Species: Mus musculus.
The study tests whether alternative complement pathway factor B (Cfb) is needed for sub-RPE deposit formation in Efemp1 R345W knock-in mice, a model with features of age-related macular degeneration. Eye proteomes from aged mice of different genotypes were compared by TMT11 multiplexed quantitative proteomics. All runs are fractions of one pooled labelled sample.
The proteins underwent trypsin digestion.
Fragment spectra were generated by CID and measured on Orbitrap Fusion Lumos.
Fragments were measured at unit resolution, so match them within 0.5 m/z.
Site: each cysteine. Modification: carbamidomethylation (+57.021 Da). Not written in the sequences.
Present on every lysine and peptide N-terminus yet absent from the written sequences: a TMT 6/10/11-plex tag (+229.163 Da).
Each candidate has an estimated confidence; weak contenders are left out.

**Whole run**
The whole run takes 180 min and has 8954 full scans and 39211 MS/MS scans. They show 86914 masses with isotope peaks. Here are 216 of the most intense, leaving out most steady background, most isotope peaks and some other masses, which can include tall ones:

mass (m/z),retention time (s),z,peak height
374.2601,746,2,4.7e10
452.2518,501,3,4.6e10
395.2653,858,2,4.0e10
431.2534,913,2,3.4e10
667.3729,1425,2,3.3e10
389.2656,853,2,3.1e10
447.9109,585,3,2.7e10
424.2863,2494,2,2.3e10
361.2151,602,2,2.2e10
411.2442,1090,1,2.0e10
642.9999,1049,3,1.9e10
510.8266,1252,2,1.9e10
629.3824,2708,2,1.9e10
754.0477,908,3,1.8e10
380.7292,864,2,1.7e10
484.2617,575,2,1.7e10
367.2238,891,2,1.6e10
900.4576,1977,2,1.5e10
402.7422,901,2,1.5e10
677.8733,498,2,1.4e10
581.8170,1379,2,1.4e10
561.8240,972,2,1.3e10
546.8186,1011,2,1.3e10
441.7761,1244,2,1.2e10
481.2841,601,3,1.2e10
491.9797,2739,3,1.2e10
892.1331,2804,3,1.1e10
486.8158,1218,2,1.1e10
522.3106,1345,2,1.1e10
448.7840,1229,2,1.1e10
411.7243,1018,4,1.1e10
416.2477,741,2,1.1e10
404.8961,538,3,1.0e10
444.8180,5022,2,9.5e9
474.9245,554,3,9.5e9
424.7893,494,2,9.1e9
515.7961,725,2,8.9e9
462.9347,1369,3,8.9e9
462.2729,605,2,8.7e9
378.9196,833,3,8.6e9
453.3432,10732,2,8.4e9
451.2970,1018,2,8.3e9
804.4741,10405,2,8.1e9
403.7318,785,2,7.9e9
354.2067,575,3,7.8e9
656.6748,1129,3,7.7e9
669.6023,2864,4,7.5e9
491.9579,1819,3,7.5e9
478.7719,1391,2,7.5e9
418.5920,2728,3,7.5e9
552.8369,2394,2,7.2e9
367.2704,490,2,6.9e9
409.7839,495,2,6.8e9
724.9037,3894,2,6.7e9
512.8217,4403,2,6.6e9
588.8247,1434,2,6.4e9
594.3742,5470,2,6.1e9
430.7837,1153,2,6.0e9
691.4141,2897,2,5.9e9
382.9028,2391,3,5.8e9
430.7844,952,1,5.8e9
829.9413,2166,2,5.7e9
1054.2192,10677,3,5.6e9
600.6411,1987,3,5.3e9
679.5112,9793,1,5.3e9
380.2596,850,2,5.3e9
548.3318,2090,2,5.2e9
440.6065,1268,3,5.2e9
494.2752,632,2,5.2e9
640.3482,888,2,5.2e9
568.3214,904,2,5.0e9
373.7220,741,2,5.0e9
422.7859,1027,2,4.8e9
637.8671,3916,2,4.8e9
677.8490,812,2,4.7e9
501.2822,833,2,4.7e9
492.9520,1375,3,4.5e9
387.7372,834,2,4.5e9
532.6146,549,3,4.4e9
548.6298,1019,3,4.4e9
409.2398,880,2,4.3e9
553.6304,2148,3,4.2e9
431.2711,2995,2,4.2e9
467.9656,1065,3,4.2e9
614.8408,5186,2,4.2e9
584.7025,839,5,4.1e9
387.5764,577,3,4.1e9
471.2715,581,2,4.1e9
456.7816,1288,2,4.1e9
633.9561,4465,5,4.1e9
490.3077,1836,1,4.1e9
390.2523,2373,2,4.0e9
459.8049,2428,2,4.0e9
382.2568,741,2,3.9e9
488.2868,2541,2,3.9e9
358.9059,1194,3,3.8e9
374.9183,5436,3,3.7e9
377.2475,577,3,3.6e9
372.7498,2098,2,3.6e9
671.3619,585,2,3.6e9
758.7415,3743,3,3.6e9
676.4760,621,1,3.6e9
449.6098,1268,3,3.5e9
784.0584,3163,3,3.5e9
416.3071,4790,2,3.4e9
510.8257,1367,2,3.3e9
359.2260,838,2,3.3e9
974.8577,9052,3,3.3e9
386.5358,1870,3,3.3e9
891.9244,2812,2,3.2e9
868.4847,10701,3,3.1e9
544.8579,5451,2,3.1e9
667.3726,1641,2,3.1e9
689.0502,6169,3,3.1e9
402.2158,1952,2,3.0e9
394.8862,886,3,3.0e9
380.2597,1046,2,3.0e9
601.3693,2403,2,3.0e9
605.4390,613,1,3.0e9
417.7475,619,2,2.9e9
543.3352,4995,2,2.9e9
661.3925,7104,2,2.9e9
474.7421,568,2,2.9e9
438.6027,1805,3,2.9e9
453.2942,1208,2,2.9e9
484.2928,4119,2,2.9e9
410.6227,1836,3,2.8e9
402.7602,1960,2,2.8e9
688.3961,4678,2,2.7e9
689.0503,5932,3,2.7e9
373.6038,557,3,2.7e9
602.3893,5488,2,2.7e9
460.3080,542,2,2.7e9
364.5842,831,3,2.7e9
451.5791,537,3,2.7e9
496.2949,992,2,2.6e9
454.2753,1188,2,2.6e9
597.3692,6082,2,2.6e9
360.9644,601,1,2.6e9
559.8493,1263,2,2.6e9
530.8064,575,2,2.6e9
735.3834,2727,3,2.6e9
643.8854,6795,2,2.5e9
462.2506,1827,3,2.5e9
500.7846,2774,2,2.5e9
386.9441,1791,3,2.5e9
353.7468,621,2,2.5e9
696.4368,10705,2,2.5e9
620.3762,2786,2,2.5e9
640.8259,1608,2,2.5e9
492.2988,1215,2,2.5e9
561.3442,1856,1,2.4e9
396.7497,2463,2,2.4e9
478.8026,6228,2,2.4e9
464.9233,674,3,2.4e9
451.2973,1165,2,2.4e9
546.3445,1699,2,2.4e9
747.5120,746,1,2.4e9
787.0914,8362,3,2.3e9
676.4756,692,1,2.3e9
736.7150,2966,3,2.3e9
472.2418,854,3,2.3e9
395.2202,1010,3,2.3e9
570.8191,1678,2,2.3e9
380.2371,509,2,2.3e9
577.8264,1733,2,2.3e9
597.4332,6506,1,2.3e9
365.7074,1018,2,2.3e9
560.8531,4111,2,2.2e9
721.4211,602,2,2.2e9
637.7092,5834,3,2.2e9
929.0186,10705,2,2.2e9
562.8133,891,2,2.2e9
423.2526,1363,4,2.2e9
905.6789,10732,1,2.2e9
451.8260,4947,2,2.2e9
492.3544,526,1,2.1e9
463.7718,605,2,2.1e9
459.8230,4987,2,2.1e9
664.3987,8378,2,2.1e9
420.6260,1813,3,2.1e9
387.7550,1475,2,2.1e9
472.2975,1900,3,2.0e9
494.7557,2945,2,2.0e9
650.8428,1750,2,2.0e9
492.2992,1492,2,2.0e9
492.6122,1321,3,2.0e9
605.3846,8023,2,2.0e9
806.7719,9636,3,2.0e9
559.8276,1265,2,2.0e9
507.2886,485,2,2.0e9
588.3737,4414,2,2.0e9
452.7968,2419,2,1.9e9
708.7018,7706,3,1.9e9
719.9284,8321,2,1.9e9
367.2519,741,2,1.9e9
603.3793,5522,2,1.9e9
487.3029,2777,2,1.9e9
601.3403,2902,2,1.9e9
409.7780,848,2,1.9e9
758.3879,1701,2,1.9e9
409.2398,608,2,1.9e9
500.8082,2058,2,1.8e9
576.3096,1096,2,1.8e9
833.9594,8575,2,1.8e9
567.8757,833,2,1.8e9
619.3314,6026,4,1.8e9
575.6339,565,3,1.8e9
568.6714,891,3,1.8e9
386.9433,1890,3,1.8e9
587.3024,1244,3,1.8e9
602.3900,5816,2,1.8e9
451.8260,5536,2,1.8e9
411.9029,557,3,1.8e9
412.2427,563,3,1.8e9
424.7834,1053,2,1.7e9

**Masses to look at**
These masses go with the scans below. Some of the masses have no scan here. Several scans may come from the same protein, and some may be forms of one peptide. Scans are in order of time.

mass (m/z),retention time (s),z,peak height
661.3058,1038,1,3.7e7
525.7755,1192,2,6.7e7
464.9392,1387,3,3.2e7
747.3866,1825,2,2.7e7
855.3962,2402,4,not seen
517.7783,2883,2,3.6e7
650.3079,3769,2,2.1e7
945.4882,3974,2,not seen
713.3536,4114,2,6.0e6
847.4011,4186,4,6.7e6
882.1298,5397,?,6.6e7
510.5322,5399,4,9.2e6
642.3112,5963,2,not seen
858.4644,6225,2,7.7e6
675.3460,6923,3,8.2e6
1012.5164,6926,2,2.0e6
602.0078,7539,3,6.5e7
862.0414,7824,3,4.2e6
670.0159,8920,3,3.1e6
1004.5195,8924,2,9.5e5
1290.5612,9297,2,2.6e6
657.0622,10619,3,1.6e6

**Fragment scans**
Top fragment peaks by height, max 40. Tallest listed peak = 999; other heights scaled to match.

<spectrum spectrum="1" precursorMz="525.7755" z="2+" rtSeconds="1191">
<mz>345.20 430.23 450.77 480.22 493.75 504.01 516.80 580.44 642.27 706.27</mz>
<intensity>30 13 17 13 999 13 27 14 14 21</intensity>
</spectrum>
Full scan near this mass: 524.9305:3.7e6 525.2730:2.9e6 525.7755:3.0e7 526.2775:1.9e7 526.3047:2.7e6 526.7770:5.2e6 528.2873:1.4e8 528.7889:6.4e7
Identified fragments:
y3+	345.20
p-H2O++	516.80
b4+	706.27
Best match: AEM[Oxidation]EIGR (uncertain, 55%); alternatively AEM[Oxidation]ELGR (outside chance, 35%)
These differ only by I and L, which have the same mass.
Protein: Neuronal membrane glycoprotein M6-b (Gpm6b, P35803) (or a close relative)

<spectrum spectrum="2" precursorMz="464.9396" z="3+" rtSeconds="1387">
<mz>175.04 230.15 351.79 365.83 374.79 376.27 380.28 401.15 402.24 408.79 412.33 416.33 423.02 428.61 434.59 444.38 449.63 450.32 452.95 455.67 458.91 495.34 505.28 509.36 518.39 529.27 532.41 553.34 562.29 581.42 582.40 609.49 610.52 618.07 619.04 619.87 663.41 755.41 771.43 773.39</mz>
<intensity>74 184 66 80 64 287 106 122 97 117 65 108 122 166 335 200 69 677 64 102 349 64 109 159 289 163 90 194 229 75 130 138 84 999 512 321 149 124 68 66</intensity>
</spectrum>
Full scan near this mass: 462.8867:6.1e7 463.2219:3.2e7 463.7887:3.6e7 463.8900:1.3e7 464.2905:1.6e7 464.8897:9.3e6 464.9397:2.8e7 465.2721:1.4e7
Identified fragments:
b4++	365.83
y1+	376.27
y5++	412.33
b5++	416.33
p-H2O+++	458.91
y7-H2O++	495.34
y2+	505.28
b7++	509.36
b3-NH3+	553.34
y3+	562.29
y4+	663.41
Best match: RALCTGEK (secure, 99%)
Protein: E3 SUMO-protein ligase RanBP2 (Ranbp2, Q9ERU9) (or a close relative)

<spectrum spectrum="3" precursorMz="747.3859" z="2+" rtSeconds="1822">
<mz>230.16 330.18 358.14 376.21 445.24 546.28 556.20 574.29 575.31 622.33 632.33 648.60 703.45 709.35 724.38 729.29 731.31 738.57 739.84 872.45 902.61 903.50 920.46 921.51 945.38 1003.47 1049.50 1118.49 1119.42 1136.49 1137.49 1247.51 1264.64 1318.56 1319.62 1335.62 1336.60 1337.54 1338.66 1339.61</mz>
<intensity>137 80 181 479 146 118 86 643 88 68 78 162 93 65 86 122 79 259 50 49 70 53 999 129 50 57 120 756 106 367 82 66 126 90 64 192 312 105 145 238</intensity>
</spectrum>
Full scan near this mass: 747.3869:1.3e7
Identified fragments:
a1+	330.18
b1+	358.14
y1+	376.21
b2+	445.24
a3+	546.28
b3-H2O+	556.20
b3+	574.29
b3+ M+1	575.31
y3+	622.33
y4+	709.35
p-H2O++	738.57
b6+	872.45
y6-H2O+	902.61
y6+	920.46
y6+ M+1	921.51
b7+	1003.47
y7+	1049.50
b8+	1118.49
b8+ M+1	1119.42
y8+	1136.49
y8+ M+1	1137.49
Best match: QSEPNSMDK (secure, 99%)
Protein: Sodium-driven chloride bicarbonate exchanger (Slc4a10, Q5DTL9)

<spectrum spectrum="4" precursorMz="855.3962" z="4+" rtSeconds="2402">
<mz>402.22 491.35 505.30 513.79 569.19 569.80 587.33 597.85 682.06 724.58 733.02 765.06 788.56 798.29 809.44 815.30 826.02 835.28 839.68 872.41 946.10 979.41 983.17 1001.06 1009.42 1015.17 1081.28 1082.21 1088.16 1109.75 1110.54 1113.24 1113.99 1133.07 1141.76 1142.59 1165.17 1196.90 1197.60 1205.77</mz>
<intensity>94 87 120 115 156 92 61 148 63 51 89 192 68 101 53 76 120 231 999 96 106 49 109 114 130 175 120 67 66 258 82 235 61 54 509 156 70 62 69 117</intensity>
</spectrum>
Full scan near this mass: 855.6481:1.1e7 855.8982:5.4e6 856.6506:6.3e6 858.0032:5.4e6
Identified fragments:
b2+	402.22
b8++	505.30
b9++ or b4-H2O+	569.19
b4+	587.33
b10++	597.85
b13++	724.58
y15++	765.06
b14++	788.56
b6-NH3+ or y24-H2O+++	798.29
b7+	872.41
b17++	946.10
b8+	1009.42
y20++	1015.17
y22++	1113.24
y23++	1141.76
y24++	1205.77
Best match: GDQGPMGHQGPVGQEGEP[Oxidation]GRP[Oxidation]GSP[Oxidation]GLP[Oxidation]GM[Oxidation]P[Oxidation]GR (outside chance, 35%)
Protein: Collagen alpha-2(IV) chain (Col4a2, P08122), if the peptide is right

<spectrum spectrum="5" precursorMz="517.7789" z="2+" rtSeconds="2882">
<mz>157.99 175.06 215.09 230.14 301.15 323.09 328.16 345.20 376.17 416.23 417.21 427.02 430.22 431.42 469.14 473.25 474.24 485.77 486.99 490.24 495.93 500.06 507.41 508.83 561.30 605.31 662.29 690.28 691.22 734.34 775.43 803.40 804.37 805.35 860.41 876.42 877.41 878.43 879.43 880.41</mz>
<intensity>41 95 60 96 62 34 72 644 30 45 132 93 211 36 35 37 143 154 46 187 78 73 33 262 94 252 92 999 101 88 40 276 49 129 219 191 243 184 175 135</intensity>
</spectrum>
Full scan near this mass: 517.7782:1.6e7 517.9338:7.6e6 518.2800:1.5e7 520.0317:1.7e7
Identified fragments:
y1-NH3+	157.99
y1+	175.06
y2-NH3+	215.09
b1+	301.15
y3-NH3+	328.16
y3+	345.20
b2+	430.22
y4+	474.24
p-H2O++	508.83
b3+	561.30
y5+	605.31
a4+	662.29
b4+	690.28
b4+ M+1	691.22
y6+	734.34
a5+	775.43
b5+	803.40
b5+ M+1	804.37
b6+	860.41
Best match: AEMEIGR (uncertain, 60%); alternatively AEMELGR (outside chance, 35%)
These differ only by I and L, which have the same mass.
Protein: Neuronal membrane glycoprotein M6-b (Gpm6b, P35803) (or a close relative)

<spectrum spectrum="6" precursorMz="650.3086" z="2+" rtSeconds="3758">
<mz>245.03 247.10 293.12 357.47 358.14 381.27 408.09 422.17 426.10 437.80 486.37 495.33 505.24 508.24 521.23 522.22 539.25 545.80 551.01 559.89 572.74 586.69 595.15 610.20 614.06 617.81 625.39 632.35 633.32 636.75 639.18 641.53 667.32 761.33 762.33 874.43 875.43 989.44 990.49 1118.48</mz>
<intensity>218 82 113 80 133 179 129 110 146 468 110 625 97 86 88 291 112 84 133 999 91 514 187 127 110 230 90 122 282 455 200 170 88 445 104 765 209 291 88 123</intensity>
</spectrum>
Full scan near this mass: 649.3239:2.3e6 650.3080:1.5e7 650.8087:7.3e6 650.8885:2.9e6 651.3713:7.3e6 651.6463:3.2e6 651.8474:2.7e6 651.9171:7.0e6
Identified fragments:
y2-H2O+	293.12
y3-H2O+	408.09
y3+	426.10
b2+	505.24
y4+	539.25
b3+	633.32
p-H2O++	641.53
y5+	667.32
b4+	761.33
b4+ M+1	762.33
b5+	874.43
b5+ M+1	875.43
b6+	989.44
b6+ M+1	990.49
b7+	1118.48
Best match: M[Oxidation]QQQLDEY (secure, 99%)
Protein: Prelamin-A/C (Lmna, P48678)

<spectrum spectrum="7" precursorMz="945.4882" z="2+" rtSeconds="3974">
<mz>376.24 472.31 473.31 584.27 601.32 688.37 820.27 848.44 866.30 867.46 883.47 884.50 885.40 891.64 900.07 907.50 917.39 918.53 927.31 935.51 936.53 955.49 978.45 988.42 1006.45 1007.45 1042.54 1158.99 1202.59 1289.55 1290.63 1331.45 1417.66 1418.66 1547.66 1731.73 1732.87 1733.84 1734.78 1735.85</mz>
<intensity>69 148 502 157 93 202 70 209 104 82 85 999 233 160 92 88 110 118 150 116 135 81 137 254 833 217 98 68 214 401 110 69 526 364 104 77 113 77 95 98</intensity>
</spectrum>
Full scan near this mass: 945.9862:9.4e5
Identified fragments:
y1+	376.24
b2+	472.31
y2+	473.31
y3-NH3+	584.27
y3+	601.32
b4+	688.37
a5+	820.27
b5+	848.44
y6+	884.50
y6+ M+1	885.40
b6-H2O+	917.39
b6+	935.51
p-H2O++	936.53
y7+	955.49
a7+	978.45
b7-H2O+	988.42
b7+	1006.45
b7+ M+1	1007.45
y8+	1042.54
y9+	1202.59
b10+	1289.55
b10+ M+1	1290.63
y10+	1331.45
b11+	1417.66
y11+	1418.66
y12+	1547.66
Best match: LESECSAPGEQPK (secure, 99%)
Protein: Sodium-driven chloride bicarbonate exchanger (Slc4a10, Q5DTL9) (or a close relative)

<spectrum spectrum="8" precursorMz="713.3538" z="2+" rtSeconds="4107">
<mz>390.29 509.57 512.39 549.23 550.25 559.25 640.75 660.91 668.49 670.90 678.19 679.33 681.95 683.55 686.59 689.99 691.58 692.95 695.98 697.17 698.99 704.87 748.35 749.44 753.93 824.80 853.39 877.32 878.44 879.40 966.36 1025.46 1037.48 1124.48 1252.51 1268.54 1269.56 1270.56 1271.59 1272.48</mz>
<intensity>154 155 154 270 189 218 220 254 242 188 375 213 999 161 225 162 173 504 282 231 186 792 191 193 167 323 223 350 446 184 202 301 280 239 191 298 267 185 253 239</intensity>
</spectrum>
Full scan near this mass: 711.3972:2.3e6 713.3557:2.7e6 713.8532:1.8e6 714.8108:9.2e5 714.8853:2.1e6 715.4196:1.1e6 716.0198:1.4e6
Identified fragments:
b1+	390.29
y4+	549.23
y5+	678.19
y5+ M+1	679.33
b5+	748.35
b6+	877.32
y7+	878.44
y7+ M+1	879.40
Best match: CASAEEFVQR (probable, 90%)
Protein: Pre-mRNA-splicing factor ATP-dependent RNA helicase DHX16 (Dhx16, Q921Y1)

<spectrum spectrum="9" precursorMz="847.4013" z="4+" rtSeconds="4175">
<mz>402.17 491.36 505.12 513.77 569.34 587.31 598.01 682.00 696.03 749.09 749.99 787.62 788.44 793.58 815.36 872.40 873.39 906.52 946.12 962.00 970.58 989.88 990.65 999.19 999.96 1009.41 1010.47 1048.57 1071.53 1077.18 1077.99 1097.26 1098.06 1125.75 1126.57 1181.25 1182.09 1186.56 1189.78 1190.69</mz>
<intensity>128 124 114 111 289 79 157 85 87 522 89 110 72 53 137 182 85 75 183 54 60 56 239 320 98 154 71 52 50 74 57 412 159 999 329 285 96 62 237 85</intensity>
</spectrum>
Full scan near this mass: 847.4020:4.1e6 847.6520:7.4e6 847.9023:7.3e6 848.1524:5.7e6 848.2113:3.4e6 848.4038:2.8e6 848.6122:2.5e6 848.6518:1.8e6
Identified fragments: nothing assigned
Best match: no confident match

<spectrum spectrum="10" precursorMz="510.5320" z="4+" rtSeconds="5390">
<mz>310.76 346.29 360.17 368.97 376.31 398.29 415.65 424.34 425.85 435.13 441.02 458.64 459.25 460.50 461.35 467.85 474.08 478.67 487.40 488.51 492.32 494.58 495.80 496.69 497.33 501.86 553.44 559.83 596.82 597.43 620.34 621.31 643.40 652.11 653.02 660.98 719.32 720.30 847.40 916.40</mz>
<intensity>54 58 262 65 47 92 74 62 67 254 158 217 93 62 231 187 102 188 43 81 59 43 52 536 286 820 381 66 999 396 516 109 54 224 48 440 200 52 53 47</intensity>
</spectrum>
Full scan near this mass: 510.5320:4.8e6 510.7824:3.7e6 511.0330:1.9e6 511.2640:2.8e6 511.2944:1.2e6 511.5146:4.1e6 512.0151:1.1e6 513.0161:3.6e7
Identified fragments:
b4++	360.17
y1+	376.31
y9+++	398.29
y5++	425.85
y10+++	441.02
y6++	461.35
y11+++	474.08
y2-H2O+	487.40
y7++	496.69
y8++	553.44
b8++	559.83
y9++	596.82
b3+	620.34
b3+ M+1	621.31
y10-H2O++	652.11
y10++	660.98
b4+	719.32
b4+ M+1	720.30
b5+	847.40
b6-H2O+	916.40
Best match: FENVQSLAAAHHEK (secure, 99%)
Protein: Spectrin alpha chain, erythrocytic 1 (Spta1, P08032)

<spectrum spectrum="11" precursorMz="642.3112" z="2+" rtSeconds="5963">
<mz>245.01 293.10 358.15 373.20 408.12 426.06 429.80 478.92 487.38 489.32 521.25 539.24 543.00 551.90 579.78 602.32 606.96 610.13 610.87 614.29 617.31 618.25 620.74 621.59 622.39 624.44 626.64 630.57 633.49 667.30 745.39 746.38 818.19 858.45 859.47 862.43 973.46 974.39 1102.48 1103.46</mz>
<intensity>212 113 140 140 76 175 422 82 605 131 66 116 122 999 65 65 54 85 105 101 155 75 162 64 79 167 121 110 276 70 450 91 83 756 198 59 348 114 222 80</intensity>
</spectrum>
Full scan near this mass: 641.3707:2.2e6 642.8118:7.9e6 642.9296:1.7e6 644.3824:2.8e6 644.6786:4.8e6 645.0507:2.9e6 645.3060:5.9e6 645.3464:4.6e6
Relative to scan 6, the neutral mass is about 15.99 Da lighter. Recurring here: that scan's y3+, y4+ and y5+. Shifted by that mass: scan 6's b2+ to 489.32, b3+ to 617.31, b4+ to 745.39, b5+ to 858.45, b6+ to 973.46.
Identified fragments:
y2-H2O+	293.10
y3-H2O+	408.12
y3+	426.06
b2+	489.32
y4-H2O+	521.25
y4+	539.24
b3+	617.31
b3+ M+1	618.25
p-H2O++	633.49
y5+	667.30
b4+	745.39
b4+ M+1	746.38
b5+	858.45
b5+ M+1	859.47
b6+	973.46
b6+ M+1	974.39
b7+	1102.48
b7+ M+1	1103.46
Best match: MQQQLDEY (secure, 99%)
Protein: Prelamin-A/C (Lmna, P48678)

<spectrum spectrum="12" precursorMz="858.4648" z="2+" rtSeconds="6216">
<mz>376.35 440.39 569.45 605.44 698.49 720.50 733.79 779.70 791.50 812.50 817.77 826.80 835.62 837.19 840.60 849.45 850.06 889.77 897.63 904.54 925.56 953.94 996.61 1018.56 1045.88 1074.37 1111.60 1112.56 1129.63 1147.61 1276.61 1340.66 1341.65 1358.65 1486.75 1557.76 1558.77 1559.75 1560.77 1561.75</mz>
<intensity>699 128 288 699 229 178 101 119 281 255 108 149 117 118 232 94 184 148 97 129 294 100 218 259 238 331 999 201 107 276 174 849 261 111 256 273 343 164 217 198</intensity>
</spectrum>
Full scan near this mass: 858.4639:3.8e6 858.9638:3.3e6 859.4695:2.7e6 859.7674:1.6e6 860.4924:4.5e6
Identified fragments:
y1+	376.35
b2+	440.39
b3+	569.45
y3+	605.44
b4+	698.49
y4+	720.50
y5+	791.50
b5+	812.50
p-H2O++	849.45
y6+	904.54
b6+	925.56
b7+	996.61
y7+	1018.56
b8+	1111.60
b8+ M+1	1112.56
y8-H2O+	1129.63
y8+	1147.61
y9+	1276.61
b10+	1340.66
b10+ M+1	1341.65
Best match: PLEENLADNDK (secure, 99%)
Protein: E3 SUMO-protein ligase RanBP2 (Ranbp2, Q9ERU9)

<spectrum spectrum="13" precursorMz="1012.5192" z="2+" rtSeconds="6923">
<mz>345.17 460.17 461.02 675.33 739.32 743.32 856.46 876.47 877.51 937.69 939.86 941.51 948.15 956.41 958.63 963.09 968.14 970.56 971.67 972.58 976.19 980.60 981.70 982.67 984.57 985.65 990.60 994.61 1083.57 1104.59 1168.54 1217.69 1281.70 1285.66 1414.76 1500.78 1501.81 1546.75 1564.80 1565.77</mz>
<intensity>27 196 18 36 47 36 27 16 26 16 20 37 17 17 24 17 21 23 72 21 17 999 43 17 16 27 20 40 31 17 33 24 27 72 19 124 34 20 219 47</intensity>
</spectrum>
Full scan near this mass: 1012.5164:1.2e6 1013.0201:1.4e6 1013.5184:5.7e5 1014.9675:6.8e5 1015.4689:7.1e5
Identified fragments:
b1+	345.17
b2+	460.17
b2+ M+1	461.02
y4+	739.32
b5+	743.32
b6+	856.46
y6+	941.51
b7+	970.56
b8+	1083.57
y8+	1168.54
y9+	1281.70
b10+	1285.66
b11+	1414.76
y12-H2O+	1546.75
y12+	1564.80
y12+ M+1	1565.77
Best match: DDPSVINISDEM[Oxidation]SK (secure, 99%)
Protein: Sodium-driven chloride bicarbonate exchanger (Slc4a10, Q5DTL9)

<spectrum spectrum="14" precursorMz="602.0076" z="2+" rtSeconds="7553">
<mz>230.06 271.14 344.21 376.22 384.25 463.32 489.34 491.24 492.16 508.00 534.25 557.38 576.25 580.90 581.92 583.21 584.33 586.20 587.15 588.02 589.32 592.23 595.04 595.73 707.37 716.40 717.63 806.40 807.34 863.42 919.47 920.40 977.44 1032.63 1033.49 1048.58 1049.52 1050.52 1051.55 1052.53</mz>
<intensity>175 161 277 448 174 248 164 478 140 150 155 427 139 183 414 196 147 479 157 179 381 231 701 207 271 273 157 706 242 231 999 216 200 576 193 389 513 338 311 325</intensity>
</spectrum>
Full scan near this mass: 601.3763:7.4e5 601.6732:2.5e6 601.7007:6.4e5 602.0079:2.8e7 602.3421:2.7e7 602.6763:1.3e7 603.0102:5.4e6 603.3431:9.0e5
Identified fragments: nothing assigned
Best match: none found

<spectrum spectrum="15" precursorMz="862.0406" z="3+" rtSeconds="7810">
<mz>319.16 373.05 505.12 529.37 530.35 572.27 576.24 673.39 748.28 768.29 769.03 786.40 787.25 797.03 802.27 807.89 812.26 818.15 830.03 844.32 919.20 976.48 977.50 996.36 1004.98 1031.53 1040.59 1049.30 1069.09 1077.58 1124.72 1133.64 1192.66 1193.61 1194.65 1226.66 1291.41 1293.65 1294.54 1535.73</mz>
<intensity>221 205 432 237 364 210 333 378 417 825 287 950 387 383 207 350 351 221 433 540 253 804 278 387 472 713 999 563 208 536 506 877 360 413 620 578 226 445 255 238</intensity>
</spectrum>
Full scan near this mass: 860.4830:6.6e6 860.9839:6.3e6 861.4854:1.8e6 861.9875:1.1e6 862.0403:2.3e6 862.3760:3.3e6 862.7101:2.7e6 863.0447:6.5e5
Identified fragments:
y3+	319.16
y5+	505.12
b3+	572.27
y6+	576.24
b4+	673.39
y8+	748.28
b11++	768.29
b5+	786.40
b5+ M+1	787.25
b12++	797.03
b14++	919.20
b6+	976.48
b6+ M+1	977.50
b16++	1004.98
b17-H2O++	1031.53
b17++	1040.59
y11+	1049.30
b18++	1069.09
b7+	1077.58
b19-H2O++	1124.72
b19++	1133.64
b21++	1226.66
y13+	1291.41
b9+	1293.65
b9+ M+1	1294.54
b11+	1535.73
Best match: DNLTLW[Trp->Kynurenin]TSENQGDEGDAGEGEN (probable, 90%)
Protein: 14-3-3 protein beta/alpha (Ywhab, Q9CQV8)

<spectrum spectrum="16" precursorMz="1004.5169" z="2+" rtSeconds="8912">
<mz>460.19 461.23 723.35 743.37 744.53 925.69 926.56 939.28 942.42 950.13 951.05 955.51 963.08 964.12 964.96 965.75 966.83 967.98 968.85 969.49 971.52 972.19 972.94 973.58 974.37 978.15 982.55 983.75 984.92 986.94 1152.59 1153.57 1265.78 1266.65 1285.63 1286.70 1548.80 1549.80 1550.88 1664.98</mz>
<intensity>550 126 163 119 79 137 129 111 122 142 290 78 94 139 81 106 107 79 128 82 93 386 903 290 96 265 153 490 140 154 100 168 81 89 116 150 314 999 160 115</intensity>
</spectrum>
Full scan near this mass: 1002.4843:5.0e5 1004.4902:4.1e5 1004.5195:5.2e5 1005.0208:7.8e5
Relative to scan 13, the neutral mass is about 16.00 Da lighter. The peaks in common include that scan's b2+, b5+ and b10+. Moved by the same mass: scan 13's y4+ to 723.35, y8+ to 1152.59, y9+ to 1265.78, y12+ to 1548.80.
Identified fragments:
b2+	460.19
b2+ M+1	461.23
y4+	723.35
b5+	743.37
y8+	1152.59
b9-NH3+	1153.57
y9+	1265.78
b10+	1285.63
y12+	1548.80
Best match: DDPSVINISDEMSK (probable, 90%)
Protein: Sodium-driven chloride bicarbonate exchanger (Slc4a10, Q5DTL9)

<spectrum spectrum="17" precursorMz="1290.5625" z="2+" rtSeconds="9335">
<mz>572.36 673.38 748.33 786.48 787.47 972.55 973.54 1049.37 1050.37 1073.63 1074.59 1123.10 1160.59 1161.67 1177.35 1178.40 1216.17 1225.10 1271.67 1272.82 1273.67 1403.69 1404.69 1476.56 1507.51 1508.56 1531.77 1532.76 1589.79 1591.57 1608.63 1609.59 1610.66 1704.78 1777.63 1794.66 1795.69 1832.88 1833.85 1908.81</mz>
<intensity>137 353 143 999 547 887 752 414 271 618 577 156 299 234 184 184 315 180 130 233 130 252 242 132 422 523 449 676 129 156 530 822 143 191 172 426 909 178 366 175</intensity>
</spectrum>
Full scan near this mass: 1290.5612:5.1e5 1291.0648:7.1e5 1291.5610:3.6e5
Relative to scan 15, this peptide measures about 3.99 Da lighter. Recurring here: scan 15's b3+, b4+, b5+, y8+ and y11+. Moved by the same mass: scan 15's b6+ to 972.55, b7+ to 1073.63, b11+ to 1531.77.
Identified fragments:
b3+	572.36
b4+	673.38
y8+	748.33
b5+	786.48
b5+ M+1	787.47
b6+	972.55
y11+	1049.37
y11+ M+1	1050.37
b7+	1073.63
b8+	1160.59
b8+ M+1	1161.67
y12+	1177.35
b9-H2O+	1271.67
b10+	1403.69
b10+ M+1	1404.69
y15+	1507.51
b11+	1531.77
y16-NH3+	1591.57
y16+	1608.63
y17-NH3+	1777.63
y17+	1794.66
b14+	1832.88
Best match: DNLTLWTSENQGDEGDAGEGEN (probable, 90%)
Protein: 14-3-3 protein beta/alpha (Ywhab, Q9CQV8)

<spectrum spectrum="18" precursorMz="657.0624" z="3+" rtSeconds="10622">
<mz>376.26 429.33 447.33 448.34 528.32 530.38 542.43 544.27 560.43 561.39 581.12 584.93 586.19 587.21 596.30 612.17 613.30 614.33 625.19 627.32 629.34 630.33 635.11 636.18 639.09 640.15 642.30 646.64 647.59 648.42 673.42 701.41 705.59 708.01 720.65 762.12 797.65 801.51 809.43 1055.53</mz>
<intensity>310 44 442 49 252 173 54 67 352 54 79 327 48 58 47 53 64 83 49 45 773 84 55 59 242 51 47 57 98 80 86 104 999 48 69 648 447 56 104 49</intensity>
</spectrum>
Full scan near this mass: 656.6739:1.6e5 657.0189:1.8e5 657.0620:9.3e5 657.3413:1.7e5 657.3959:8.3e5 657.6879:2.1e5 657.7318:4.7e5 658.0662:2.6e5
Identified fragments:
y1+	376.26
y2-H2O+	429.33
y2+	447.33
y2+ M+1	448.34
b8++	528.32
y3-H2O+	542.43
y3+	560.43
y3+ M+1	561.39
b9++	584.93
b4-H2O+	596.30
b4+	614.33
y9++	635.11
y4+ or a5+	673.42
b5+	701.41
b11++	705.59
b12++	762.12
b13++	797.65
y5+	801.51
b8+	1055.53
Best match: EAALSPEQIQILAK (secure, 99%)
Protein: Transcription regulator protein BACH1 (Bach1, P97302)

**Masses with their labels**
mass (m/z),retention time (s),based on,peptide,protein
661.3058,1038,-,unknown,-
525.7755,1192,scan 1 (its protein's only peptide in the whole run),AEM[Oxidation]EIGR (I or L uncertain),Gpm6b (or a close relative) (rests on one peptide)
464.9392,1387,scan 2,RALCTGEK,Ranbp2 (or a close relative)
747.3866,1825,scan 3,QSEPNSMDK,Slc4a10
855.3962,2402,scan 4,GDQGPMGHQGPVGQEGEP[Oxidation]GRP[Oxidation]GSP[Oxidation]GLP[Oxidation]GM[Oxidation]P[Oxidation]GR (only a guess),"Col4a2, if the peptide is right"
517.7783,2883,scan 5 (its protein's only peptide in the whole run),AEMEIGR (I or L uncertain),Gpm6b (or a close relative) (rests on one peptide)
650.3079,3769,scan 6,M[Oxidation]QQQLDEY,Lmna
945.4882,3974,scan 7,LESECSAPGEQPK,Slc4a10 (or a close relative)
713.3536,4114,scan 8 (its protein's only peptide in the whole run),CASAEEFVQR,Dhx16 (rests on one peptide)
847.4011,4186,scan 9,unknown,-
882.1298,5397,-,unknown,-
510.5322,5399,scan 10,FENVQSLAAAHHEK,Spta1
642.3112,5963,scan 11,MQQQLDEY,Lmna
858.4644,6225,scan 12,PLEENLADNDK,Ranbp2
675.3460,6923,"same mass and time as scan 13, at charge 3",DDPSVINISDEM[Oxidation]SK,Slc4a10
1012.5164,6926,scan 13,DDPSVINISDEM[Oxidation]SK,Slc4a10
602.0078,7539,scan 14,unknown,-
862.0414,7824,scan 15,DNLTLW[Trp->Kynurenin]TSENQGDEGDAGEGEN,Ywhab
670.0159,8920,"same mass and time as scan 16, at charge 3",DDPSVINISDEMSK,Slc4a10
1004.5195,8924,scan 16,DDPSVINISDEMSK,Slc4a10
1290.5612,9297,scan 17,DNLTLWTSENQGDEGDAGEGEN,Ywhab
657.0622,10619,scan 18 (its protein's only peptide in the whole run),EAALSPEQIQILAK,Bach1 (rests on one peptide)

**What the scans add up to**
- Scans 2 and 12: 2 peptides of E3 SUMO-protein ligase RanBP2 (Ranbp2, Q9ERU9). These scans cover residues 2533-2543 and 2926-2933 of its 3053 residues. 1 of the peptides could also come from a close relative.
- Scans 3, 7, 13 and 16: 3 peptides of Sodium-driven chloride bicarbonate exchanger (Slc4a10, Q5DTL9). These scans cover residues 246-254, 890-902 and 1077-1090 of its 1118 residues. 1 of the peptides could also come from a close relative.